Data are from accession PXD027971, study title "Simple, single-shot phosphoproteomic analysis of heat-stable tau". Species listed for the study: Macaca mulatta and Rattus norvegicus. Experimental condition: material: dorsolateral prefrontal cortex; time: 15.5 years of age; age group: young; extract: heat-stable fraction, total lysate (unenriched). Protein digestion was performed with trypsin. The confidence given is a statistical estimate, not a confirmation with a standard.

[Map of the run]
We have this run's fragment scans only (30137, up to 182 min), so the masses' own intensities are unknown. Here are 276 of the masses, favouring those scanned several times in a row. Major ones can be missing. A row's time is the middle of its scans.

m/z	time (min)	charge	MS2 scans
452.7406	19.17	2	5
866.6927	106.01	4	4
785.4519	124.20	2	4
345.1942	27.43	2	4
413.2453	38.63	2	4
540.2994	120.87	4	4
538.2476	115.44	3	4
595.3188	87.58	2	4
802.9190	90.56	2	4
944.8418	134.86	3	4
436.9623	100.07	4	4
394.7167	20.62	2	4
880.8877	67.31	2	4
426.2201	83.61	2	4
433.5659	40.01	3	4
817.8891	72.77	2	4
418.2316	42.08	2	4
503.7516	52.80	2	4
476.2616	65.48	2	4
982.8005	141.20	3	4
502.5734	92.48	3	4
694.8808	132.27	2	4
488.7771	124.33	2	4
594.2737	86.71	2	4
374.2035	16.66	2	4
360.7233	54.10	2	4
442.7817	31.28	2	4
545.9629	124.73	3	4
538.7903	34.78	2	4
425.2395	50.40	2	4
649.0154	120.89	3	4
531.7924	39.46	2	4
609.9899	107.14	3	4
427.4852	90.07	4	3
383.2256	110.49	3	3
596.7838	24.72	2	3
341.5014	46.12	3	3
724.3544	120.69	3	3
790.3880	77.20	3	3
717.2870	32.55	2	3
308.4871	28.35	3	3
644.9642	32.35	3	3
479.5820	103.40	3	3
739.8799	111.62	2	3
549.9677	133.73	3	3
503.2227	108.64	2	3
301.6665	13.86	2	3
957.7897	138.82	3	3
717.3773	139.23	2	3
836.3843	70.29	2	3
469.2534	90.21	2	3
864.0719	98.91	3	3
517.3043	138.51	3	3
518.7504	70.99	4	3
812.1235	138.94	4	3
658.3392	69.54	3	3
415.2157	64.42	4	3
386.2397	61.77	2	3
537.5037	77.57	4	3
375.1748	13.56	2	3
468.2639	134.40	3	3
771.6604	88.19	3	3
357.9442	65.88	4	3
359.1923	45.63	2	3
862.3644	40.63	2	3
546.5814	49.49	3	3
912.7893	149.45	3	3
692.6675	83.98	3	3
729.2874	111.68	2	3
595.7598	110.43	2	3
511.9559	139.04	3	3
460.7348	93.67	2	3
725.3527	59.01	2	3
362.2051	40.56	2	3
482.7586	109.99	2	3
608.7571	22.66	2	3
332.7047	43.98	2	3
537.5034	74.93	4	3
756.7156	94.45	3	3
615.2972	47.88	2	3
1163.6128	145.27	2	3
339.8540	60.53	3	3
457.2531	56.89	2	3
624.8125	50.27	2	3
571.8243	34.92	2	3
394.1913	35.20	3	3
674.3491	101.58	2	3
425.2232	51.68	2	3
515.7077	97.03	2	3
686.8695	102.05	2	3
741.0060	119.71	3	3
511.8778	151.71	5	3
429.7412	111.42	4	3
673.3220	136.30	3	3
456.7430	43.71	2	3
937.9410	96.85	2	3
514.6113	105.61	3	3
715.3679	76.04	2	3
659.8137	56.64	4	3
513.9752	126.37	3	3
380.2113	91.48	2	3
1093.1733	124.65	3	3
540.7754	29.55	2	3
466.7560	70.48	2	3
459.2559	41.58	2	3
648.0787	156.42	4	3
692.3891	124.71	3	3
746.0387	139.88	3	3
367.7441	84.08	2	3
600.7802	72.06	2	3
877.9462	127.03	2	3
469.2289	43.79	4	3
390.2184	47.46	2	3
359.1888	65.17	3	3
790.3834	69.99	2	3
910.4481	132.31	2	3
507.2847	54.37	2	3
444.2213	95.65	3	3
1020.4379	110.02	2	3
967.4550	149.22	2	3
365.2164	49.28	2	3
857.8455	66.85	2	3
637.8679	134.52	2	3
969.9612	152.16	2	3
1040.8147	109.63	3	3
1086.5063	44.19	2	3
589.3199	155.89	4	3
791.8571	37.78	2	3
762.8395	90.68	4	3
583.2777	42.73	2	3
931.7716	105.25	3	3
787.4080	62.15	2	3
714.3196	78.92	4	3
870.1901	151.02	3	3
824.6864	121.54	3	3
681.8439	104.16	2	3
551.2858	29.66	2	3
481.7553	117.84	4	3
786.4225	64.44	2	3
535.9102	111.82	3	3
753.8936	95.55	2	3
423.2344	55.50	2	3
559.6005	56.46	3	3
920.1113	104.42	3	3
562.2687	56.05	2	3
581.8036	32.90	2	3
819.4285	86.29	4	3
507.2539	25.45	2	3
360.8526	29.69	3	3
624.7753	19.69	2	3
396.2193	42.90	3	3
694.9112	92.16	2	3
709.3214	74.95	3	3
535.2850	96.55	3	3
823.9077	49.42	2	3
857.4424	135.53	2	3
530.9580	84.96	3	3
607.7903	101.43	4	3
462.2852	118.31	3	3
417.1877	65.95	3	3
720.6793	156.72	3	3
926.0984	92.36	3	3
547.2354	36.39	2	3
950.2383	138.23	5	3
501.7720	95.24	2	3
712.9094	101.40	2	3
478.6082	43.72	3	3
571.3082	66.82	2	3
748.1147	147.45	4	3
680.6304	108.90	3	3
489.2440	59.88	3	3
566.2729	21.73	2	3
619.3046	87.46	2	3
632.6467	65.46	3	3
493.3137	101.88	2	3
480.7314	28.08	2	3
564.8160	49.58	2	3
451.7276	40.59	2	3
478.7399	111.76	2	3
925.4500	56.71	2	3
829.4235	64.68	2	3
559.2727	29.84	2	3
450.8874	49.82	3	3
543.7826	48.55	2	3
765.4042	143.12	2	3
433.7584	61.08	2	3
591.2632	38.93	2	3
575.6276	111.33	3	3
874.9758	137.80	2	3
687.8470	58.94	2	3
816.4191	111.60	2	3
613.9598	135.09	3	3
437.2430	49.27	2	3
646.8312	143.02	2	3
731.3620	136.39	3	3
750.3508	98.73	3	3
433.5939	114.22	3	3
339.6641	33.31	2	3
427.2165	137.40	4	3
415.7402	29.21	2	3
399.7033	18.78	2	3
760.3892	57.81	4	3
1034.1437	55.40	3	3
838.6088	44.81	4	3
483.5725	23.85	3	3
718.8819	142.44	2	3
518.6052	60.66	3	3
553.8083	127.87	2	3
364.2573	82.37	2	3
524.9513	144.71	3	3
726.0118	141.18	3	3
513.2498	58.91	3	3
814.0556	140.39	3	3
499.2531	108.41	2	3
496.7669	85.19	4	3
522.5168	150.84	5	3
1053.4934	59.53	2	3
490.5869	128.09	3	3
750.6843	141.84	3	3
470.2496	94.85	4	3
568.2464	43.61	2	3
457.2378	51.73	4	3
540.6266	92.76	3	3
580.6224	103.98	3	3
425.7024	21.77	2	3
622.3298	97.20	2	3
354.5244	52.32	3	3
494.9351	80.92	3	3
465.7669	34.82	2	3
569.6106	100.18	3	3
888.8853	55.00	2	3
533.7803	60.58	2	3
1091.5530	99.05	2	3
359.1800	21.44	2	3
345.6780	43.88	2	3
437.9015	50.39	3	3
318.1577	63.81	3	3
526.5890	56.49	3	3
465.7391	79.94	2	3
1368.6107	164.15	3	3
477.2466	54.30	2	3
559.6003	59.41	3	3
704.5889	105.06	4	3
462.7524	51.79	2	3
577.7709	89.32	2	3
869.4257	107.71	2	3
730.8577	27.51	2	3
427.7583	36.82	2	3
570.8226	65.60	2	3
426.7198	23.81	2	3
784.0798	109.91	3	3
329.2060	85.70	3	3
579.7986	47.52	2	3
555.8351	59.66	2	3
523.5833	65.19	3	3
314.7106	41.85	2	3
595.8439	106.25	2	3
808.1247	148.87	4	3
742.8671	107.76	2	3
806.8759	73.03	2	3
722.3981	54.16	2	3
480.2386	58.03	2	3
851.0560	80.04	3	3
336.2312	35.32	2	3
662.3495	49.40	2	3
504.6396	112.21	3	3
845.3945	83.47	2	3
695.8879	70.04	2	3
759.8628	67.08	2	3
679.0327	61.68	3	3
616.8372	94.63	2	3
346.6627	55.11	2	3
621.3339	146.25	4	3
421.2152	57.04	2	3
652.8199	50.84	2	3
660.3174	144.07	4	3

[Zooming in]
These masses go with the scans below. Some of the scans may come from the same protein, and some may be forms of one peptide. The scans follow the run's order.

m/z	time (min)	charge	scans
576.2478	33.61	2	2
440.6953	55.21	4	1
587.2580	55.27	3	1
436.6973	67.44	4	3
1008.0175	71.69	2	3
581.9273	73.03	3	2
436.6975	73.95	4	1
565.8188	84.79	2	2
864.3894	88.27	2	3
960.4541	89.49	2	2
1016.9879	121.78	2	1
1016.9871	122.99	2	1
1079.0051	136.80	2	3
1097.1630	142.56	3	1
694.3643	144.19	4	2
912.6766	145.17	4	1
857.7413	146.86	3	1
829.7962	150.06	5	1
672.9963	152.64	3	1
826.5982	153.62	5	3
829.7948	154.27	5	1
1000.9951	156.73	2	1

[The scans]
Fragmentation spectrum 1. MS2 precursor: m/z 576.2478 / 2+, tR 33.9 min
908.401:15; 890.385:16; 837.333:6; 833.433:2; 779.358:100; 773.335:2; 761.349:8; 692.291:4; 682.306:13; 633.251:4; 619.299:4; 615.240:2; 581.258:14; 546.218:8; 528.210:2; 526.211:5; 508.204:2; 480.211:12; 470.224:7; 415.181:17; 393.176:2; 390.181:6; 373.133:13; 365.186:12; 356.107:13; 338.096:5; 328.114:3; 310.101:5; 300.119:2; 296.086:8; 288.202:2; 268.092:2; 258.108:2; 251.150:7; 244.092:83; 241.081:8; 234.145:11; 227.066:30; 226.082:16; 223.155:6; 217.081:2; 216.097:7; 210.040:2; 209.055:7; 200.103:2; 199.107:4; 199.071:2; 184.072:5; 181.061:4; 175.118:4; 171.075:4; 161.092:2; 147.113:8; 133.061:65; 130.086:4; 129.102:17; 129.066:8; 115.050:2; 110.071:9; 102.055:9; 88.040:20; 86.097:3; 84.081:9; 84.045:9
Labelled peaks:
imm. E-H2O: 84.05
imm. K-NH3: 84.08
a1: 88.04
imm. E: 102.06
y1-H2O: 129.10
y1-NH3: 130.09
y1: 147.11
internal TD-H2O: 199.07
internal PT: 199.11
a2: 216.10
internal TD: 217.08
b2-H2O: 226.08
b2-NH3: 227.07
y2: 234.15
b2: 244.09
internal QE: 258.11
b3-NH3: 356.11
y3: 365.19
b3: 373.13
y7^2: 390.18
internal PTTD: 415.18
y4: 480.21
internal PTTDM: 546.22
y5: 581.26
internal PTTDMS: 633.25
y6: 682.31
y7-H2O: 761.35
y7: 779.36
y8-H2O: 890.39
y8: 908.40
Proposed peptide: DQEPTTDMSK, probability 99%
From: Microtubule-associated protein (EGK_04746, G7N8T0)

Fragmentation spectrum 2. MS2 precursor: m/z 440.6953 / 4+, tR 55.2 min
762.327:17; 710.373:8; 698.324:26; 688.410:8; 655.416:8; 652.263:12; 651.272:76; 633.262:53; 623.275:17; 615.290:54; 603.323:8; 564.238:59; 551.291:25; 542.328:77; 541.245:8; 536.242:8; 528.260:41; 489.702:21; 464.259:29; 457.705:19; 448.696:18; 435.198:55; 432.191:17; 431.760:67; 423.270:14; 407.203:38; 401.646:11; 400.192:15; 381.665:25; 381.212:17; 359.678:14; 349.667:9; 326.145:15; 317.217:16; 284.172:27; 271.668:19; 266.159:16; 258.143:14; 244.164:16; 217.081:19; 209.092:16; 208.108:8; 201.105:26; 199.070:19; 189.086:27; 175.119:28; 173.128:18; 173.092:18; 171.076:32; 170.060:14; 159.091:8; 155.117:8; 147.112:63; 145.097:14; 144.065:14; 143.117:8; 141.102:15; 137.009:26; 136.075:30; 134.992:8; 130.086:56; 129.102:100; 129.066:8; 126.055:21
Labelled peaks:
y1-H2O: 129.10
y1-NH3: 130.09
y1: 147.11
a2: 189.09
b2-H2O: 199.07
b2: 217.08
y2-H2O: 266.16
y2: 284.17
b6-H2O^2: 326.15
y6-CH4SO^2: 349.67
y6^2: 381.67
y7-CH4SO^2: 400.19
y7^2: 432.19
b4-H2O: 435.20
y8-CH4SO^2: 457.71
y4-CH4SO: 464.26
y8^2: 489.70
y4: 528.26
y5-CH4SO: 551.29
b5-H2O: 564.24
y5: 615.29
b6-H2O: 651.27
y6-CH4SO: 698.32
y6: 762.33
Proposed peptide: ESVHESIDTM[Oxidation]SPM[Oxidation]HK, probability 99%
From: Microtubule-associated protein (EGK_04746, G7N8T0)

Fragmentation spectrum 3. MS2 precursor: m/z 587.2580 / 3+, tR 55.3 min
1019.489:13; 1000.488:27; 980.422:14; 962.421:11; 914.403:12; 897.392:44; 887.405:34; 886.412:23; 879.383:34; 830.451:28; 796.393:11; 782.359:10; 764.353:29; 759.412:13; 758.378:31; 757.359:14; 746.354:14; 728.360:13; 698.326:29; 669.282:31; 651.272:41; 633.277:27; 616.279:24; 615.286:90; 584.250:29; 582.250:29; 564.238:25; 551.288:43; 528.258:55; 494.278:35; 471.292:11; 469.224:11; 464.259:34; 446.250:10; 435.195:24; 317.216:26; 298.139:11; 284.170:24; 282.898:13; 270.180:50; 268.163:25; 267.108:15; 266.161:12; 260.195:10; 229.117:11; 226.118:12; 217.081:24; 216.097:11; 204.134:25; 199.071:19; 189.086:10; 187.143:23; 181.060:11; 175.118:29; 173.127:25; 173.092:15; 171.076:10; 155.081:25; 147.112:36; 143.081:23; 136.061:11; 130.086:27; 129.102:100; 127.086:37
The same neutral mass as scan 2, in a different charge state and at about the same time. The peaks in common include scan 2's b2, y1, y2, y4 and y5.
Labelled peaks:
y1-H2O: 129.10
y1-NH3: 130.09
y1: 147.11
a2: 189.09
b2-H2O: 199.07
b2: 217.08
y2-H2O: 266.16
y2: 284.17
b3-H2O: 298.14
b4-H2O: 435.20
y4-CH4SO: 464.26
y4: 528.26
y5-CH4SO: 551.29
b5-H2O: 564.24
b5: 582.25
y5: 615.29
b6-H2O: 651.27
b6: 669.28
y6-CH4SO: 698.33
b7-H2O: 764.35
b7: 782.36
b8-H2O: 879.38
b8: 897.39
y8-CH4SO: 914.40
b9-H2O: 980.42
Proposed peptide: ESVHESIDTM[Oxidation]SPM[Oxidation]HK, probability 99%
From: Microtubule-associated protein (EGK_04746, G7N8T0)

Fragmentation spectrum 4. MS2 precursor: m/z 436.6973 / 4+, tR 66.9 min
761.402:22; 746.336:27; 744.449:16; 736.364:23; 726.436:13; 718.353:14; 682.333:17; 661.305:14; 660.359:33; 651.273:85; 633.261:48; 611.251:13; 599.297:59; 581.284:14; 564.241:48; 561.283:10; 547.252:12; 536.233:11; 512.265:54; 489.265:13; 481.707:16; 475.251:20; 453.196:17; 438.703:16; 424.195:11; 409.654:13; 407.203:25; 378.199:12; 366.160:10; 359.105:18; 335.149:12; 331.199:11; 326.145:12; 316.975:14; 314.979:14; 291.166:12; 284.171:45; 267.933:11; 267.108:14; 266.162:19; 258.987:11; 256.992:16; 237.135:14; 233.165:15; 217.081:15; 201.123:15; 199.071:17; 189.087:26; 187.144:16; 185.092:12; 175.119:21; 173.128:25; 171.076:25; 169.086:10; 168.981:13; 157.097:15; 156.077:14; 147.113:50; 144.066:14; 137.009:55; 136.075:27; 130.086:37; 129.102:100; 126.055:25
Relative to scan 2, this peptide measures about 15.99 Da lighter. Shared peaks include that scan's b2, y1 and y2. Moved by the same mass, divided by the ion's charge: that scan's y4 to 512.27, y5 to 599.30, y6 to 746.34, y7^2 to 424.20, y8^2 to 481.71.
Labelled peaks:
y1-H2O: 129.10
y1-NH3: 130.09
y1: 147.11
a2: 189.09
b2-H2O: 199.07
b2: 217.08
y2-H2O: 266.16
y2: 284.17
b6^2: 335.15
internal PMH: 366.16
y7^2: 424.20
y8^2: 481.71
y4: 512.27
b5-H2O: 564.24
y5-H2O: 581.28
y5: 599.30
b6-H2O: 651.27
y6-CH4SO: 682.33
y6: 746.34
Proposed peptide: ESVHESIDTM[Oxidation]SPMHK, probability 99%
From: Microtubule-associated protein (EGK_04746, G7N8T0)

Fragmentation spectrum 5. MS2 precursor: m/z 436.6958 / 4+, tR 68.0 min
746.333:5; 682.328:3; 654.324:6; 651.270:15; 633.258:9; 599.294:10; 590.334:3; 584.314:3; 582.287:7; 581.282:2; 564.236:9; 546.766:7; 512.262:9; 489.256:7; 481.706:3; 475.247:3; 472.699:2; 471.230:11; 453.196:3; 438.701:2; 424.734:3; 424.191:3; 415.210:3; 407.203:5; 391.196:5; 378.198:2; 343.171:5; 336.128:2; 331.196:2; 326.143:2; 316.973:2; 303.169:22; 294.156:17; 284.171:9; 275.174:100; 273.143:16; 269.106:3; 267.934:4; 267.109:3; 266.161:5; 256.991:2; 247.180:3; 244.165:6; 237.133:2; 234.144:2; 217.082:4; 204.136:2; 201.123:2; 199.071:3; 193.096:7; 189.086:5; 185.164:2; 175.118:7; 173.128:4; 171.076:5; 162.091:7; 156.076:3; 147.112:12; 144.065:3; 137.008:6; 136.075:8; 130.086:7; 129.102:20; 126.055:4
The same precursor as scan 4. The peaks in common include scan 4's b2, y1, y2, y4, y5, y6, y7^2 and y8^2.
Labelled peaks:
y1-H2O: 129.10
y1-NH3: 130.09
y1: 147.11
a2: 189.09
b2-H2O: 199.07
b2: 217.08
y2-H2O: 266.16
y2: 284.17
b6-H2O^2: 326.14
y3: 415.21
y7^2: 424.19
y8-H2O^2: 472.70
y8^2: 481.71
y4: 512.26
b5-H2O: 564.24
y5-H2O: 581.28
y5: 599.29
b6-H2O: 651.27
y6-CH4SO: 682.33
y6: 746.33
Proposed peptide: ESVHESIDTM[Oxidation]SPMHK, probability 99%
From: Microtubule-associated protein (EGK_04746, G7N8T0)

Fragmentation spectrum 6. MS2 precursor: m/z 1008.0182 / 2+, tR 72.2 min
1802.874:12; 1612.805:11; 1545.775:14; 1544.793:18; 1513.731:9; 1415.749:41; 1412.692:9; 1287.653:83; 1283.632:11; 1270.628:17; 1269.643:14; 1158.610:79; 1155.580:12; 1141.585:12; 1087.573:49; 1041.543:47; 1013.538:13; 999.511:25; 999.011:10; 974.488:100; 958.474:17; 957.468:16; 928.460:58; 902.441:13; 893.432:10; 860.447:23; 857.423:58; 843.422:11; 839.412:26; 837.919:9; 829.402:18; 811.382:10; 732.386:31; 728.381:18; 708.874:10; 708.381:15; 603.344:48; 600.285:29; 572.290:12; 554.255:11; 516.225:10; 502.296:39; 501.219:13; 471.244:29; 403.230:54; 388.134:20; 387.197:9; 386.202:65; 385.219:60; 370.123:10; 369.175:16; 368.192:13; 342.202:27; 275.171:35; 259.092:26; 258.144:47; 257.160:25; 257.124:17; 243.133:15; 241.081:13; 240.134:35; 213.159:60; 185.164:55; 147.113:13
Labelled peaks:
y1: 147.11
a2: 185.16
b2: 213.16
internal EE-H2O: 241.08
internal LE: 243.13
internal QQ: 257.12
y2-H2O: 257.16
y2-NH3: 258.14
internal EE: 259.09
y2: 275.17
b3: 342.20
internal EEE-H2O: 370.12
y3-H2O: 385.22
y3-NH3: 386.20
internal EEE: 388.13
y3: 403.23
b4: 471.24
internal LEEE: 501.22
y4: 502.30
a5: 572.29
b5: 600.29
y5: 603.34
y12^2: 708.38
b6: 728.38
y6: 732.39
b7-H2O: 839.41
y7-NH3: 843.42
b7: 857.42
y7: 860.45
y15-NH3^2: 893.43
b8: 928.46
y8-NH3: 957.47
y16^2: 958.47
y8: 974.49
precursor-H2O^2: 999.01
precursor-NH3^2: 999.51
b9: 1041.54
y9: 1087.57
y10-NH3: 1141.59
b10: 1155.58
y10: 1158.61
y11-H2O: 1269.64
y11-NH3: 1270.63
y11: 1287.65
b12: 1412.69
y12: 1415.75
b13: 1513.73
y13: 1544.79
b14: 1612.81
y15: 1802.87
Proposed peptide: VLEEEKEAINQETVQQK, probability 99%
From: Microtubule-associated protein (EGK_04746, G7N8T0)

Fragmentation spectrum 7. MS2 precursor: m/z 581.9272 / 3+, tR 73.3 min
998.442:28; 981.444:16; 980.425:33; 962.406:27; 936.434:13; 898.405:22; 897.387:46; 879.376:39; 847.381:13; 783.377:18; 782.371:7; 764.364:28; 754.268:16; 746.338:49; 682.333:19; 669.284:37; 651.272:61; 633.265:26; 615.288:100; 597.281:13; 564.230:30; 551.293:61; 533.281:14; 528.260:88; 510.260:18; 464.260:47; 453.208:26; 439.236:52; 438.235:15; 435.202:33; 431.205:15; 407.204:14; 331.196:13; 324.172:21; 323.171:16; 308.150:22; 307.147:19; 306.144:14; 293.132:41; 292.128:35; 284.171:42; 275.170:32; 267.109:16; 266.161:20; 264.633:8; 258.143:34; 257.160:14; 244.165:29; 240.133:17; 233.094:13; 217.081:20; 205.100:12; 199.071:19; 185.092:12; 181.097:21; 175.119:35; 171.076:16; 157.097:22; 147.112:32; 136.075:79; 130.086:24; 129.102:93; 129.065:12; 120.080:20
Same neutral mass as scan 4, in a different charge state, but 6 min later. A modification may sit on another residue here, which would move the fragments between the two sites. The peaks in common include scan 4's b2, y1, y2 and y6.
Labelled peaks:
y1-H2O: 129.10
y1-NH3: 130.09
y1: 147.11
internal SP-CO: 157.10
internal SP: 185.09
b2-H2O: 199.07
internal TM-CO: 205.10
b2: 217.08
internal TM: 233.09
y4^2: 264.63
y2-H2O: 266.16
internal HE: 267.11
y2: 284.17
y5^2: 308.15
y3: 431.21
b4-H2O: 435.20
b4: 453.21
y4-CH4SO: 464.26
y4: 528.26
y5-CH4SO: 551.29
y5-H2O: 597.28
y5: 615.29
b6-H2O: 651.27
b6: 669.28
y6-CH4SO: 682.33
y6: 746.34
b7: 782.37
y7-CH4SO: 783.38
y7: 847.38
b8-H2O: 879.38
b8: 897.39
y8-CH4SO: 898.41
y8: 962.41
b9-H2O: 980.43
b9: 998.44
Proposed peptide: ESVHESIDTMSPM[Oxidation]HK, probability 99%
From: Microtubule-associated protein (EGK_04746, G7N8T0)

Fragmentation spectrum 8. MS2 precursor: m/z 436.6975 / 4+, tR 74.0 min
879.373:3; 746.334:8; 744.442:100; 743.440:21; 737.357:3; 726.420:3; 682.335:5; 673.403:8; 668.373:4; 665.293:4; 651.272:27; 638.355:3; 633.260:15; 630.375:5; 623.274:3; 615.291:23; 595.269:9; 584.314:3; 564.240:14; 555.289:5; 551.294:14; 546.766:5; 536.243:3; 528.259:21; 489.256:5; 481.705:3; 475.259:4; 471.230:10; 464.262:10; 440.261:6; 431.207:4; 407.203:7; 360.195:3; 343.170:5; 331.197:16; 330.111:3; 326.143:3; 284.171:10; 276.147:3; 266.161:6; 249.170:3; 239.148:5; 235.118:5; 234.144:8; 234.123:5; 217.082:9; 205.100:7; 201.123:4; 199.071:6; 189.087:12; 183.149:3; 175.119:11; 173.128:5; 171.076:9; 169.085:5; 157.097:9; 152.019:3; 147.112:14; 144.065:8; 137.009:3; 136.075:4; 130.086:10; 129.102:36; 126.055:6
The same precursor as scan 4, but 7 min later. A modification may sit on another residue here, which would move the fragments between the two sites. The peaks in common include scan 4's b2, y1, y2, y6 and y8^2.
Labelled peaks:
y1-H2O: 129.10
y1-NH3: 130.09
y1: 147.11
a2: 189.09
b2-H2O: 199.07
b2: 217.08
y2-H2O: 266.16
y2: 284.17
b6-H2O^2: 326.14
y3: 431.21
y4-CH4SO: 464.26
y8^2: 481.71
y4: 528.26
y5-CH4SO: 551.29
b5-H2O: 564.24
y5: 615.29
b6-H2O: 651.27
y6-CH4SO: 682.34
y6: 746.33
Proposed peptide: ESVHESIDTMSPM[Oxidation]HK, probability 99%
From: Microtubule-associated protein (EGK_04746, G7N8T0)

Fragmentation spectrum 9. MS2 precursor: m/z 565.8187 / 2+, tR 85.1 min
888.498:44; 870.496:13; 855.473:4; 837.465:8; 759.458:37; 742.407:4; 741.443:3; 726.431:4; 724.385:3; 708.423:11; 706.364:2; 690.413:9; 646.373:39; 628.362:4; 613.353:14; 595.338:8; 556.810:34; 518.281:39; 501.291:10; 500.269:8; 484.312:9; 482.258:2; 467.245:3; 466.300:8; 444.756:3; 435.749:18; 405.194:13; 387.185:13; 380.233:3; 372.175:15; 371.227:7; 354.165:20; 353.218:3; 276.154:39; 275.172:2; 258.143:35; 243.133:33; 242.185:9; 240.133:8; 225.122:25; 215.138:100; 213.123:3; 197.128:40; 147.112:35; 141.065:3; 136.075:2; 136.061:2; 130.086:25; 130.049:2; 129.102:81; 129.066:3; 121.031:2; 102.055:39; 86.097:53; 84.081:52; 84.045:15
Labelled peaks:
imm. E-H2O: 84.05
imm. K-NH3: 84.08
imm. L/I: 86.10
a1: 102.06
y1-H2O: 129.10
y1-NH3: 130.09
y1: 147.11
a2: 215.14
b2-H2O: 225.12
internal LK: 242.19
b2: 243.13
y2-H2O: 258.14
y2: 276.15
b3-H2O: 354.17
y6-H2O^2: 371.23
b3: 372.18
y6^2: 380.23
y3-H2O: 387.19
y3: 405.19
y7-H2O^2: 435.75
y7^2: 444.76
b4-H2O: 467.25
internal LELK: 484.31
y4-H2O: 500.27
y8^2: 501.29
y4: 518.28
precursor-H2O^2: 556.81
b5-H2O: 595.34
b5: 613.35
y5-H2O: 628.36
y5: 646.37
b6-H2O: 708.42
b6: 726.43
y6-H2O: 741.44
y6: 759.46
b7-H2O: 837.47
b7: 855.47
y7-H2O: 870.50
y7: 888.50
Proposed peptide: ELELKLEEK, probability 99%
From: Microtubule-associated protein (EGK_04746, G7N8T0)

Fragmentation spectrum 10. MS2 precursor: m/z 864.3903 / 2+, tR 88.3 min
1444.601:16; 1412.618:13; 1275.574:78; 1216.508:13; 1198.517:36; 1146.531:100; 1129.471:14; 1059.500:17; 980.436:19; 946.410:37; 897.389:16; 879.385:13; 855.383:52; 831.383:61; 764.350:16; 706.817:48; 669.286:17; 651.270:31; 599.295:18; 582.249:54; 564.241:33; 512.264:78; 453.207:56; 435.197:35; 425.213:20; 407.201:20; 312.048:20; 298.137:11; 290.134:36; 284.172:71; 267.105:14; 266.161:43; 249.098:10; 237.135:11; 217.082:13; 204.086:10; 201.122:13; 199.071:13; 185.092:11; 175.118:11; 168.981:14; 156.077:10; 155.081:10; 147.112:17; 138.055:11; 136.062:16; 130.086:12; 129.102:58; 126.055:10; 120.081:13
Against scan 5, the neutral mass is about 15.99 Da lighter. Shared peaks include scan 5's b2, y1, y2, y4 and y5.
Labelled peaks:
y1-H2O: 129.10
y1-NH3: 130.09
y1: 147.11
internal SP: 185.09
b2-H2O: 199.07
internal SI: 201.12
b2: 217.08
internal VH: 237.14
y2-H2O: 266.16
y2: 284.17
b3-H2O: 298.14
a4: 425.21
b4-H2O: 435.20
b4: 453.21
y4: 512.26
b5-H2O: 564.24
b5: 582.25
y5: 599.30
b6-H2O: 651.27
b6: 669.29
y12^2: 706.82
b7-H2O: 764.35
y7: 831.38
precursor-H2O^2: 855.38
b8-H2O: 879.39
b8: 897.39
y8: 946.41
b9-H2O: 980.44
y9: 1059.50
b10: 1129.47
y10: 1146.53
b11-H2O: 1198.52
b11: 1216.51
y11: 1275.57
y12: 1412.62
b13: 1444.60
Proposed peptide: ESVHESIDTMSPMHK, probability 99%
From: Microtubule-associated protein (EGK_04746, G7N8T0)

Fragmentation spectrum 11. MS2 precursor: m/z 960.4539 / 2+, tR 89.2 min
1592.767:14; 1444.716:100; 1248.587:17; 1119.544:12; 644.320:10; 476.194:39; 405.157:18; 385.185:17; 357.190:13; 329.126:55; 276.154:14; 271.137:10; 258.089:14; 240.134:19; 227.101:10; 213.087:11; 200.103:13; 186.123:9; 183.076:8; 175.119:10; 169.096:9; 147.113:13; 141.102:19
Labelled peaks:
a2: 141.10
y1: 147.11
b2: 169.10
internal PC[Carbamidomethyl]: 258.09
y2: 276.15
b3: 329.13
internal PC[Carbamidomethyl]F: 405.16
b4: 476.19
y9: 1119.54
y10: 1248.59
y12: 1444.72
Proposed peptide: APC[Carbamidomethyl]FPVESKEEEQIEK, probability 90%
From: Microtubule-associated protein (EGK_04746, G7N8T0)

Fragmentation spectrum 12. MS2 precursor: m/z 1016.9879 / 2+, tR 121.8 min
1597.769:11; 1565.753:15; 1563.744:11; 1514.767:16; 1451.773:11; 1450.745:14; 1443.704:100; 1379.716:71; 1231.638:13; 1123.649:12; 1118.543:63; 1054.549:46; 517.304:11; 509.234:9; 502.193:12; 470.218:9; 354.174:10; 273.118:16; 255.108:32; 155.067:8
Labelled peaks:
b3-H2O: 255.11
b3: 273.12
b4-H2O: 354.17
b5-NH3: 502.19
y5: 517.30
y10-CH4SO: 1054.55
y10: 1118.54
y11: 1231.64
y13-CH4SO: 1379.72
y13: 1443.70
y14-CH4SO: 1450.75
y15-CH4SO: 1597.77
Proposed peptide: NGTVM[Oxidation]APDLPEM[Oxidation]LDLAGTR, probability 90%
From: Microtubule-associated protein (EGK_04746, G7N8T0)

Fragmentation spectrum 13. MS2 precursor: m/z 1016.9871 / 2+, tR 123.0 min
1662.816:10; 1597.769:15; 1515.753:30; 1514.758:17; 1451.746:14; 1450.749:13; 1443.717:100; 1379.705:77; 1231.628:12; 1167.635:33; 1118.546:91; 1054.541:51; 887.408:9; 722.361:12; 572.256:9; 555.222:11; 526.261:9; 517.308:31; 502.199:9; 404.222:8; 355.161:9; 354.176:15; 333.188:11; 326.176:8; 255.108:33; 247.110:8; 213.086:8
Same precursor as scan 12. Recurring here: that scan's y5, y10, y11 and y13.
Labelled peaks:
internal PD: 213.09
internal VM[Oxidation]: 247.11
b3-H2O: 255.11
y3: 333.19
b4-H2O: 354.18
b4-NH3: 355.16
y4: 404.22
b5-NH3: 502.20
y5: 517.31
b6-CH4SO: 526.26
b6-H2O: 572.26
y13^2: 722.36
y10: 1118.55
y11-CH4SO: 1167.64
y11: 1231.63
y13: 1443.72
y14-CH4SO: 1450.75
y14-CH4SO 13C: 1451.75
y14: 1514.76
y14 13C: 1515.75
Proposed peptide: NGTVM[Oxidation]APDLPEM[Oxidation]LDLAGTR, probability 90%
From: Microtubule-associated protein (EGK_04746, G7N8T0)

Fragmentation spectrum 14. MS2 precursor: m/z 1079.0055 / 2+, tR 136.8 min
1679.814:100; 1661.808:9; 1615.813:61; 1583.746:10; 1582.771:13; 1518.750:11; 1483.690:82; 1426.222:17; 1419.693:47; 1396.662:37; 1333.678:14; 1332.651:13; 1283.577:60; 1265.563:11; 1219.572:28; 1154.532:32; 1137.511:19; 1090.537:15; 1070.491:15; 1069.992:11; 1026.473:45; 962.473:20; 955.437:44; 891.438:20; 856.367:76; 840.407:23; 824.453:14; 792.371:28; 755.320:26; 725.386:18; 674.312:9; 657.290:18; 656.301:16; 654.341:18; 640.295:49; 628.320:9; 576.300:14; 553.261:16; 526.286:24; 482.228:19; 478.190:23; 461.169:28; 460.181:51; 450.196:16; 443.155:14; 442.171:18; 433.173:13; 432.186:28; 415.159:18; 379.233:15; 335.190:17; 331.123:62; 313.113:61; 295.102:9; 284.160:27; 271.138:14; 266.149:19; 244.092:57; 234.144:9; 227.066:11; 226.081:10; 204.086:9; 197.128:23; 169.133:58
Labelled peaks:
internal PV-CO: 169.13
internal PV: 197.13
b2-H2O: 226.08
b2-NH3: 227.07
y2: 234.14
b2: 244.09
internal PVS-H2O: 266.15
internal PVS: 284.16
b3-H2O: 313.11
b3: 331.12
y3: 335.19
a4: 450.20
b4-H2O: 460.18
b4-NH3: 461.17
b4: 478.19
y4: 482.23
internal PVSLE: 526.29
y5: 553.26
y6-CH4SO: 576.30
y6: 640.30
internal PVSLEQ: 654.34
b6-H2O: 656.30
b6-NH3: 657.29
b6: 674.31
y7: 755.32
y8-CH4SO: 792.37
y16^2: 840.41
y8: 856.37
y9-CH4SO: 891.44
y9: 955.44
y10-CH4SO: 962.47
y10: 1026.47
precursor-H2O^2: 1069.99
precursor-NH3^2: 1070.49
y11-CH4SO: 1090.54
y11-NH3: 1137.51
y11: 1154.53
y12-CH4SO: 1219.57
y12-H2O: 1265.56
y12: 1283.58
y13-CH4SO: 1332.65
y13: 1396.66
y14-CH4SO: 1419.69
y14: 1483.69
y15-CH4SO: 1518.75
y16-CH4SO: 1615.81
y16-H2O: 1661.81
y16: 1679.81
Proposed peptide: QDSFPVSLEQAVTDSAM[Oxidation]TSK, probability 99%
From: Microtubule-associated protein (EGK_04746, G7N8T0)

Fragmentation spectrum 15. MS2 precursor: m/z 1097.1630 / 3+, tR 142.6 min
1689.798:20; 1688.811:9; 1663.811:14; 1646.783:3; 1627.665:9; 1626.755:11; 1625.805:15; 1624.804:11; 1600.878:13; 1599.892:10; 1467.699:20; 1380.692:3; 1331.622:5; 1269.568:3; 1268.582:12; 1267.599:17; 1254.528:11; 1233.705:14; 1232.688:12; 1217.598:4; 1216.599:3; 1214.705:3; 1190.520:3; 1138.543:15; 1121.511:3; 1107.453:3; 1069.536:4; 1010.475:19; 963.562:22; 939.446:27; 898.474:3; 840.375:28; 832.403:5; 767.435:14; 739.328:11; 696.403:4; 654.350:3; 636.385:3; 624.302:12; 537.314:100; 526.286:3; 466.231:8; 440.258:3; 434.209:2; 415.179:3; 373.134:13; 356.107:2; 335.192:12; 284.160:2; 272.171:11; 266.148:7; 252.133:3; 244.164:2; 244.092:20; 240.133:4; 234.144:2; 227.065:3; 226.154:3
Relative to scan 1, this peptide measures about 2137.99 Da heavier. The peaks in common include that scan's b2, b3 and y2.
Labelled peaks:
b2-NH3: 227.07
y2: 234.14
b2: 244.09
internal PVS-H2O: 266.15
internal PVS: 284.16
y3: 335.19
b3-NH3: 356.11
b3: 373.13
internal PTTD: 415.18
y4: 466.23
internal PVSLE: 526.29
y6: 624.30
y7: 739.33
y16^2: 832.40
y8: 840.38
y9: 939.45
y10: 1010.48
y11-NH3: 1121.51
y11: 1138.54
y12: 1267.60
y14: 1467.70
y16-NH3: 1646.78
y16: 1663.81
Proposed peptide: DQEPTTDM[Oxidation]SKQDSFPVSLEQAVTDSAMTSK, probability 99%
From: Microtubule-associated protein (EGK_04746, G7N8T0)
Likely co-fragmented peptide: KPAAGLSAAPVPTAPAAGAPLM[Oxidation]DFGNDFVPPAPR, charge 3, m/z 1096.57; its peaks: b2 226.15, y2 272.17, y4 440.26, y5 537.31, y6 636.39, b8 696.40, b9 767.44, y8 898.47, b11 963.56, y10 1069.54, b19 1599.89, y15 1688.81

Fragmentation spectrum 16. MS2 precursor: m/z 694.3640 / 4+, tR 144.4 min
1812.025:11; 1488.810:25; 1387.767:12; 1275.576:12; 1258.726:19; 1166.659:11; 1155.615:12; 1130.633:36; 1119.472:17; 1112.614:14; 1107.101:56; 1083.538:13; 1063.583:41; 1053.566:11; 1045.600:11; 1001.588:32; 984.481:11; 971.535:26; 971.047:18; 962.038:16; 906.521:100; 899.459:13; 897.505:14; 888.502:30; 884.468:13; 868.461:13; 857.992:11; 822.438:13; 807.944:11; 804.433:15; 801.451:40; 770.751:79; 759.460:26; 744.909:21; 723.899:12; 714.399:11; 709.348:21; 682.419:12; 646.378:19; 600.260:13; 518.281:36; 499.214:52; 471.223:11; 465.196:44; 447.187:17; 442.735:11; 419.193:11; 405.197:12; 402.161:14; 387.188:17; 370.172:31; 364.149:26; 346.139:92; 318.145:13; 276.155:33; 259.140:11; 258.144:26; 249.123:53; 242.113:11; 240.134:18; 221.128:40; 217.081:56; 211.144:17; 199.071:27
Relative to scan 9, the neutral mass is about 1643.80 Da heavier. Recurring here: that scan's y2, y3, y4, y5, y6 and y7.
Labelled peaks:
b2-H2O: 199.07
internal PI: 211.14
b2: 217.08
internal TF-CO: 221.13
internal PSG: 242.11
internal TF: 249.12
y2-H2O: 258.14
y2: 276.16
b3-H2O: 346.14
b3: 364.15
internal PSGQ: 370.17
y3-H2O: 387.19
internal SGQE: 402.16
y3: 405.20
b4-H2O: 447.19
b4: 465.20
internal PSGQE: 499.21
y4: 518.28
y5: 646.38
y12^2: 744.91
y6: 759.46
y20^3: 770.75
y13^2: 801.45
y21^3: 804.43
y14^2: 857.99
y7: 888.50
y15^2: 906.52
y16-H2O^2: 962.04
y16^2: 971.05
y8: 1001.59
y18^2: 1063.58
y19^2: 1107.10
y9-H2O: 1112.61
y9: 1130.63
y20^2: 1155.62
y10: 1258.73
y11: 1387.77
y12: 1488.81
y15: 1812.03
Proposed peptide: DTFTPSGQEPILTEKELELKLEEK, probability 99%
From: Microtubule-associated protein (EGK_04746, G7N8T0)

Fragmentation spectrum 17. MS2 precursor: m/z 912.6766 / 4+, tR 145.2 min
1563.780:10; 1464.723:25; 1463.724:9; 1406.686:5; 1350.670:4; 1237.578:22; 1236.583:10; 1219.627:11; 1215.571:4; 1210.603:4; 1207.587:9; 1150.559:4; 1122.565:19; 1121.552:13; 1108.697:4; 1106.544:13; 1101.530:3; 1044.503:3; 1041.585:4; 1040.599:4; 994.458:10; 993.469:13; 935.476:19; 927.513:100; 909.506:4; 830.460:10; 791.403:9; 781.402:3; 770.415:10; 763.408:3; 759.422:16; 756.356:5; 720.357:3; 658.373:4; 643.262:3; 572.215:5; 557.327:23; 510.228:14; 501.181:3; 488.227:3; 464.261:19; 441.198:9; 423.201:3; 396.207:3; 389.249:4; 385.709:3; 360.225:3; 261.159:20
Labelled peaks:
b8^2: 396.21
b4: 423.20
y9^2: 464.26
b10-H2O^2: 488.23
b5: 510.23
y5: 557.33
y6: 658.37
b7: 720.36
y7: 759.42
a8: 763.41
b8: 791.40
y8: 830.46
y9-H2O: 909.51
y9: 927.51
b10: 993.47
y10: 1040.60
b11: 1106.54
b12: 1219.63
Proposed peptide: GHDLSPLASDILTNTSGSM[Oxidation]DEGDDYLPATTPALEK, probability 90%
From: Microtubule-associated protein (EGK_04746, G7N8T0)

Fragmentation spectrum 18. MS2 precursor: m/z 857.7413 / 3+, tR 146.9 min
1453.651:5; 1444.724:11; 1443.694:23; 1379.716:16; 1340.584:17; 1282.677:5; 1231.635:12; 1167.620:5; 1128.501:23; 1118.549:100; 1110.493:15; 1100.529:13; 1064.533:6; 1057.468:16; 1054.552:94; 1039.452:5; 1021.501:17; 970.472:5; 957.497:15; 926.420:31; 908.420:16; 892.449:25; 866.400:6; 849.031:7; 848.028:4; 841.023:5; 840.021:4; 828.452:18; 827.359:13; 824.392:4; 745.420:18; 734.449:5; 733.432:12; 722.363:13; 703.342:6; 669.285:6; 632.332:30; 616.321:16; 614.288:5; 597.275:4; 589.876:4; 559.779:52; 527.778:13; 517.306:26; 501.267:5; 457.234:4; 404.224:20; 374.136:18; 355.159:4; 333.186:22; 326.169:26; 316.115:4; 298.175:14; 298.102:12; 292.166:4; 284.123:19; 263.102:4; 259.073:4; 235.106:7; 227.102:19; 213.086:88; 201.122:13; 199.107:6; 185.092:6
Against scan 12, the neutral mass is about 538.24 Da heavier. Recurring here: that scan's y5, y10, y11 and y13.
Labelled peaks:
internal PD-CO: 185.09
internal PE-CO: 199.11
internal TV: 201.12
internal PD: 213.09
internal PE: 227.10
a2: 235.11
b2: 263.10
internal APD: 284.12
internal YK: 292.17
internal PDL: 326.17
y3: 333.19
internal PEM[Oxidation]: 374.14
y4: 404.22
y5: 517.31
y10-CH4SO^2: 527.78
y10^2: 559.78
y11^2: 616.32
y6: 632.33
b5: 669.29
y13^2: 722.36
y7: 745.42
b7: 827.36
y8-CH4SO: 828.45
y8: 892.45
b8-H2O: 908.42
b8: 926.42
y9-CH4SO: 957.50
y9: 1021.50
b9-H2O: 1039.45
y10-CH4SO: 1054.55
b9: 1057.47
y20-H2O^2: 1064.53
y10-H2O: 1100.53
b10-H2O: 1110.49
y10: 1118.55
b10: 1128.50
y11: 1231.64
b12: 1340.58
y13-CH4SO: 1379.72
y13: 1443.69
b13: 1453.65
Proposed peptide: DFYKN[Deamidated]GTVMAPDLPEM[Oxidation]LDLAGTR, probability 95%
From: Microtubule-associated protein (EGK_04746, G7N8T0)

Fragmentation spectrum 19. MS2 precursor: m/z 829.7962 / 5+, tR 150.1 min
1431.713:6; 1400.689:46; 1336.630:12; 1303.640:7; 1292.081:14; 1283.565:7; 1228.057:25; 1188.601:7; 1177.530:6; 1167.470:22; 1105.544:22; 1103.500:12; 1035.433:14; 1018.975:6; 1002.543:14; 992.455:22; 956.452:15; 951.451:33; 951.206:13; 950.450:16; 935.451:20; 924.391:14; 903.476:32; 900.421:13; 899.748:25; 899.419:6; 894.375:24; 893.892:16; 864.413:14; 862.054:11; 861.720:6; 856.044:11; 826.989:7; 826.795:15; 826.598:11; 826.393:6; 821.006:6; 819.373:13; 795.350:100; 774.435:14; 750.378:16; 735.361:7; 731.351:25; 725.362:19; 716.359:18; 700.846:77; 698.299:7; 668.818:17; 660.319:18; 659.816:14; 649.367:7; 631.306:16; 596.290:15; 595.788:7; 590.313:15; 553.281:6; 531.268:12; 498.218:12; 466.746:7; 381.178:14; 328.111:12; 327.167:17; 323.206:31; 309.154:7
Labelled peaks:
internal KPP: 323.21
b3-H2O: 327.17
y3: 381.18
b9-H2O^2: 466.75
b10-H2O^2: 531.27
b11-H2O^2: 595.79
b11-NH3^2: 596.29
b12-H2O^2: 631.31
b6-H2O: 649.37
b13-H2O^2: 659.82
b13-NH3^2: 660.32
b13^2: 668.82
y6: 698.30
b14-H2O^2: 716.36
b14^2: 725.36
y7-CH4SO: 731.35
y7: 795.35
precursor-NH3^5: 826.39
precursor-NH3^5 13C: 826.60
precursor-NH3^5 13C2: 826.80
precursor-NH3^5 13C3: 826.99
y22^3: 861.72
y22^3 13C: 862.05
y15^2: 893.89
y23^3: 899.42
y8: 924.39
y16^2: 950.45
y17^2: 1018.98
y9-NH3: 1035.43
y10: 1167.47
y20^2: 1177.53
y21^2: 1228.06
y22-NH3^2: 1283.57
y22^2: 1292.08
b13: 1336.63
b14-H2O: 1431.71
Proposed peptide: ESKPPKPADEEAGIIQTSTEHIFSEQKDQEPTTDM[Oxidation]SK, probability 90%
From: Microtubule-associated protein (EGK_04746, G7N8T0)

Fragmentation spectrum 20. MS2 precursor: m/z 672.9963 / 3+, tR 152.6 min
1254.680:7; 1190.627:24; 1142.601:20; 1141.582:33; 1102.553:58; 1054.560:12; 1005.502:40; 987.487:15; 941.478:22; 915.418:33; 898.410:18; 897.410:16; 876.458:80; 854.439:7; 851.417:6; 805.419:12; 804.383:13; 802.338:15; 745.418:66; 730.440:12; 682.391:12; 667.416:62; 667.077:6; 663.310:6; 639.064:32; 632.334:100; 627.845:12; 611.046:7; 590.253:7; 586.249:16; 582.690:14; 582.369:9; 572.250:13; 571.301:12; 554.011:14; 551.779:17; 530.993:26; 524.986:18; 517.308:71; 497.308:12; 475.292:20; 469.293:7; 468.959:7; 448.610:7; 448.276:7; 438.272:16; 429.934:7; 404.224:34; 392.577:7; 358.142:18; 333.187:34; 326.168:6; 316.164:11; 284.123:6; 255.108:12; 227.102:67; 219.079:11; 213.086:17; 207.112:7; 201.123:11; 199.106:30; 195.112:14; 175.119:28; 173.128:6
Relative to scan 13, the neutral mass is about 15.99 Da lighter. Shared peaks include scan 13's y3, y4 and y5. Moved by the same mass: that scan's y10 to 1102.55.
Labelled peaks:
internal TV-CO: 173.13
y1: 175.12
internal PE-CO: 199.11
internal TV: 201.12
internal PD: 213.09
internal M[Oxidation]A: 219.08
internal PE: 227.10
b3-H2O: 255.11
internal APD: 284.12
y3-NH3: 316.16
internal PDL: 326.17
y3: 333.19
internal PEM: 358.14
y4: 404.22
y5: 517.31
y10^2: 551.78
b6-H2O: 572.25
internal PEMLD: 586.25
b6: 590.25
y6: 632.33
y7: 745.42
b8: 802.34
y8: 876.46
b9-H2O: 897.41
b9-H2O 13C: 898.41
b9: 915.42
y9-H2O: 987.49
y9: 1005.50
y10: 1102.55
Proposed peptide: NGTVM[Oxidation]APDLPEMLDLAGTR, probability 99%
From: Microtubule-associated protein (EGK_04746, G7N8T0)

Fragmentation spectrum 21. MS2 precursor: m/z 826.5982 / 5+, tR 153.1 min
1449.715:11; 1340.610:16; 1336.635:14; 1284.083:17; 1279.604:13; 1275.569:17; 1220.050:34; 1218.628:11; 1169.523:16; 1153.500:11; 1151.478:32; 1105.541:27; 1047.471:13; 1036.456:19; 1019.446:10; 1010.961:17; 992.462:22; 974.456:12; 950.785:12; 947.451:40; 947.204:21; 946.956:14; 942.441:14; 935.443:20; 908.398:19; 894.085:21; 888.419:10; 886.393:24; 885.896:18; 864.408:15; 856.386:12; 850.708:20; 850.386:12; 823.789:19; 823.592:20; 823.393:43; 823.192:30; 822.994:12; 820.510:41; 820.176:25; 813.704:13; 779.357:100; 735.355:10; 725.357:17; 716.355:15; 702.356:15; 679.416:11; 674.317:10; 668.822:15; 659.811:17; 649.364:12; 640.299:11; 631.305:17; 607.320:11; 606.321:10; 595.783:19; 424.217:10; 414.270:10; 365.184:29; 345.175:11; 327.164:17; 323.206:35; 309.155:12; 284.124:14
Compared with scan 19, this peptide measures about 15.99 Da lighter. Recurring here: scan 19's b13, b13^2 and b14^2. Shifted by that mass, divided by the ion's charge: scan 19's y3 to 365.18, y7 to 779.36, y8 to 908.40, y10 to 1151.48, y15^2 to 885.90.
Labelled peaks:
internal PAD: 284.12
internal KPP: 323.21
b3-H2O: 327.16
b3: 345.18
y3: 365.18
b4-H2O: 424.22
b11-H2O^2: 595.78
internal PPKPAD: 606.32
b12-H2O^2: 631.31
y11^2: 640.30
b6-H2O: 649.36
b13-H2O^2: 659.81
b13^2: 668.82
y17^3: 674.32
b14-H2O^2: 716.36
b14^2: 725.36
y7: 779.36
y21^3: 813.70
precursor-H2O^5: 822.99
precursor-NH3^5: 823.19
precursor-NH3^5 13C: 823.39
precursor-NH3^5 13C2: 823.59
precursor-NH3^5 13C3: 823.79
y22^3: 856.39
y15^2: 885.90
y15^2 13C: 886.39
y23^3: 894.09
y8: 908.40
y16^2: 942.44
b26^3: 950.79
y26^3: 974.46
y17^2: 1010.96
y9-NH3: 1019.45
y9: 1036.46
y10: 1151.48
y20^2: 1169.52
y21^2: 1220.05
y22-NH3^2: 1275.57
b12: 1279.60
y22^2: 1284.08
b13: 1336.64
y23^2: 1340.61
b14: 1449.72
Proposed peptide: ESKPPKPADEEAGIIQTSTEHIFSEQKDQEPTTDMSK, probability 90%
From: Microtubule-associated protein (EGK_04746, G7N8T0)

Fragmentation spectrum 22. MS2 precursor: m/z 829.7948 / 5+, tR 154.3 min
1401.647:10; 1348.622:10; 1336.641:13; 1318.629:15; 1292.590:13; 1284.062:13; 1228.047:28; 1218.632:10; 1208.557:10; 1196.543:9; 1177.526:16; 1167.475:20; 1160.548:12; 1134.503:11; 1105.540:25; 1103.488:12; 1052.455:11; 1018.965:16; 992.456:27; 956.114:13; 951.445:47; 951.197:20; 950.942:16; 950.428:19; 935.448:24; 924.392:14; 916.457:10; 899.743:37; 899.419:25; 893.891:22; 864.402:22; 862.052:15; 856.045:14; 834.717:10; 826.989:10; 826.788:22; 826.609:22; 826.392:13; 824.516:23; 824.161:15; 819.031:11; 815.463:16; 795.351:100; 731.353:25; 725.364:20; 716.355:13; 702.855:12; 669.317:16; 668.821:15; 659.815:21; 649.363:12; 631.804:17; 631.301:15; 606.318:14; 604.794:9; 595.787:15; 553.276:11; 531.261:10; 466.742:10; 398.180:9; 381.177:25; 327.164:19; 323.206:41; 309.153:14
The same precursor as scan 19, but 4 min later. The peaks in common include that scan's y7, y8, y10, y15^2, y17^2, y20^2, y21^2 and y23^3.
Labelled peaks:
internal KPP: 323.21
b3-H2O: 327.16
y3: 381.18
y7^2: 398.18
b9-H2O^2: 466.74
b10-H2O^2: 531.26
b11-H2O^2: 595.79
b11^2: 604.79
b12-H2O^2: 631.30
b12-NH3^2: 631.80
b6-H2O: 649.36
b13-H2O^2: 659.82
b13^2: 668.82
b13^2 13C: 669.32
b14-H2O^2: 716.36
b14^2: 725.36
y7-CH4SO: 731.35
y7: 795.35
y21^3: 819.03
precursor-NH3^5: 826.39
y15^2: 893.89
y23^3: 899.42
y8: 924.39
y16^2: 950.43
y25^3: 956.11
y17^2: 1018.97
y9: 1052.46
y10-CH4SO: 1103.49
y10: 1167.48
y20^2: 1177.53
b11: 1208.56
y21^2: 1228.05
b13-H2O: 1318.63
b13: 1336.64
y23^2: 1348.62
Proposed peptide: ESKPPKPADEEAGIIQTSTEHIFSEQKDQEPTTDM[Oxidation]SK, probability 90%
From: Microtubule-associated protein (EGK_04746, G7N8T0)

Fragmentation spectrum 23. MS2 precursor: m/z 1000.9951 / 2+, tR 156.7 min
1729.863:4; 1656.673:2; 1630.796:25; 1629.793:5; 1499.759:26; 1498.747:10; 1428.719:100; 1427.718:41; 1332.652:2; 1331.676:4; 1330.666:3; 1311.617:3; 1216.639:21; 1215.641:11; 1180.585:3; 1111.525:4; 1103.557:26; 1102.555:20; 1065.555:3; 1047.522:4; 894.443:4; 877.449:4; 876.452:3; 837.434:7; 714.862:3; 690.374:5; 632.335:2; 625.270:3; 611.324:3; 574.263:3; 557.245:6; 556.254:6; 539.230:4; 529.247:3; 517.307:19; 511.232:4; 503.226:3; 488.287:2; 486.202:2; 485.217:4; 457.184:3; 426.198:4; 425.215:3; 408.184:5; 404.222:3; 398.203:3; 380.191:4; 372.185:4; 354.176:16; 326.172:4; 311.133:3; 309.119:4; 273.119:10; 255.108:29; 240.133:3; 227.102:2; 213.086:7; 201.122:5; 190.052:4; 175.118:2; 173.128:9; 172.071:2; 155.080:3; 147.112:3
Relative to scan 20, the neutral mass is about 15.99 Da lighter. Shared peaks include that scan's y1, y4, y5, y6, y8 and y10. Shifted by that mass: scan 20's b6 to 574.26.
Labelled peaks:
b2: 172.07
y1: 175.12
b3-H2O: 255.11
b3: 273.12
internal PDL: 326.17
b4-H2O: 354.18
b4: 372.19
y4: 404.22
b5-H2O: 485.22
b5-NH3: 486.20
b5: 503.23
y5: 517.31
b6-H2O: 556.25
b6: 574.26
y6: 632.34
y8: 876.45
y10: 1102.56
y10 13C: 1103.56
y11: 1215.64
y12: 1330.67
y12 13C: 1331.68
y13: 1427.72
y14: 1498.75
y15: 1629.79
Proposed peptide: NGTVMAPDLPEMLDLAGTR, probability 99%
From: Microtubule-associated protein (EGK_04746, G7N8T0)

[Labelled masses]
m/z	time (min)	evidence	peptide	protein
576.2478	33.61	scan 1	DQEPTTDMSK	Microtubule-associated protein (G7N8T0)
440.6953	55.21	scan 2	ESVHESIDTM[Oxidation]SPM[Oxidation]HK	Microtubule-associated protein (G7N8T0)
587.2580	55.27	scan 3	ESVHESIDTM[Oxidation]SPM[Oxidation]HK	Microtubule-associated protein (G7N8T0)
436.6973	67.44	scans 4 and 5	ESVHESIDTM[Oxidation]SPMHK	Microtubule-associated protein (G7N8T0)
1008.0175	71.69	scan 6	VLEEEKEAINQETVQQK	Microtubule-associated protein (G7N8T0)
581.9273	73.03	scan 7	ESVHESIDTMSPM[Oxidation]HK	Microtubule-associated protein (G7N8T0)
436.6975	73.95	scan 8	ESVHESIDTMSPM[Oxidation]HK	Microtubule-associated protein (G7N8T0)
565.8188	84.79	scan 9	ELELKLEEK	Microtubule-associated protein (G7N8T0)
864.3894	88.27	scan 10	ESVHESIDTMSPMHK	Microtubule-associated protein (G7N8T0)
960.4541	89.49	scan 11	APC[Carbamidomethyl]FPVESKEEEQIEK	Microtubule-associated protein (G7N8T0)
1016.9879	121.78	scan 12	NGTVM[Oxidation]APDLPEM[Oxidation]LDLAGTR	Microtubule-associated protein (G7N8T0)
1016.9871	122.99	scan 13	NGTVM[Oxidation]APDLPEM[Oxidation]LDLAGTR	Microtubule-associated protein (G7N8T0)
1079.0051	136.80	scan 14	QDSFPVSLEQAVTDSAM[Oxidation]TSK	Microtubule-associated protein (G7N8T0)
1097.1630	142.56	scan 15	DQEPTTDM[Oxidation]SKQDSFPVSLEQAVTDSAMTSK	Microtubule-associated protein (G7N8T0)
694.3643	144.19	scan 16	DTFTPSGQEPILTEKELELKLEEK	Microtubule-associated protein (G7N8T0)
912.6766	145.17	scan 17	GHDLSPLASDILTNTSGSM[Oxidation]DEGDDYLPATTPALEK	Microtubule-associated protein (G7N8T0)
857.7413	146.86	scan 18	DFYKN[Deamidated]GTVMAPDLPEM[Oxidation]LDLAGTR	Microtubule-associated protein (G7N8T0)
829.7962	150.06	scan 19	ESKPPKPADEEAGIIQTSTEHIFSEQKDQEPTTDM[Oxidation]SK	Microtubule-associated protein (G7N8T0)
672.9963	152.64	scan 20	NGTVM[Oxidation]APDLPEMLDLAGTR	Microtubule-associated protein (G7N8T0)
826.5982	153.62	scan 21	ESKPPKPADEEAGIIQTSTEHIFSEQKDQEPTTDMSK	Microtubule-associated protein (G7N8T0)
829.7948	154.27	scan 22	ESKPPKPADEEAGIIQTSTEHIFSEQKDQEPTTDM[Oxidation]SK	Microtubule-associated protein (G7N8T0)
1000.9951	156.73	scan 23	NGTVMAPDLPEMLDLAGTR	Microtubule-associated protein (G7N8T0)

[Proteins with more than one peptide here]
- Scans 1, 2, 3, 4, 5, 6, 7, 8, 9, 10, 11, 12, 13, 14, 15, 16, 17, 18, 19, 20, 21, 22 and 23: 12 peptides of Microtubule-associated protein (EGK_04746, G7N8T0). These scans cover residues 407-447, 459-515, 600-614, 721-771 and 794-816 of its 1827 residues.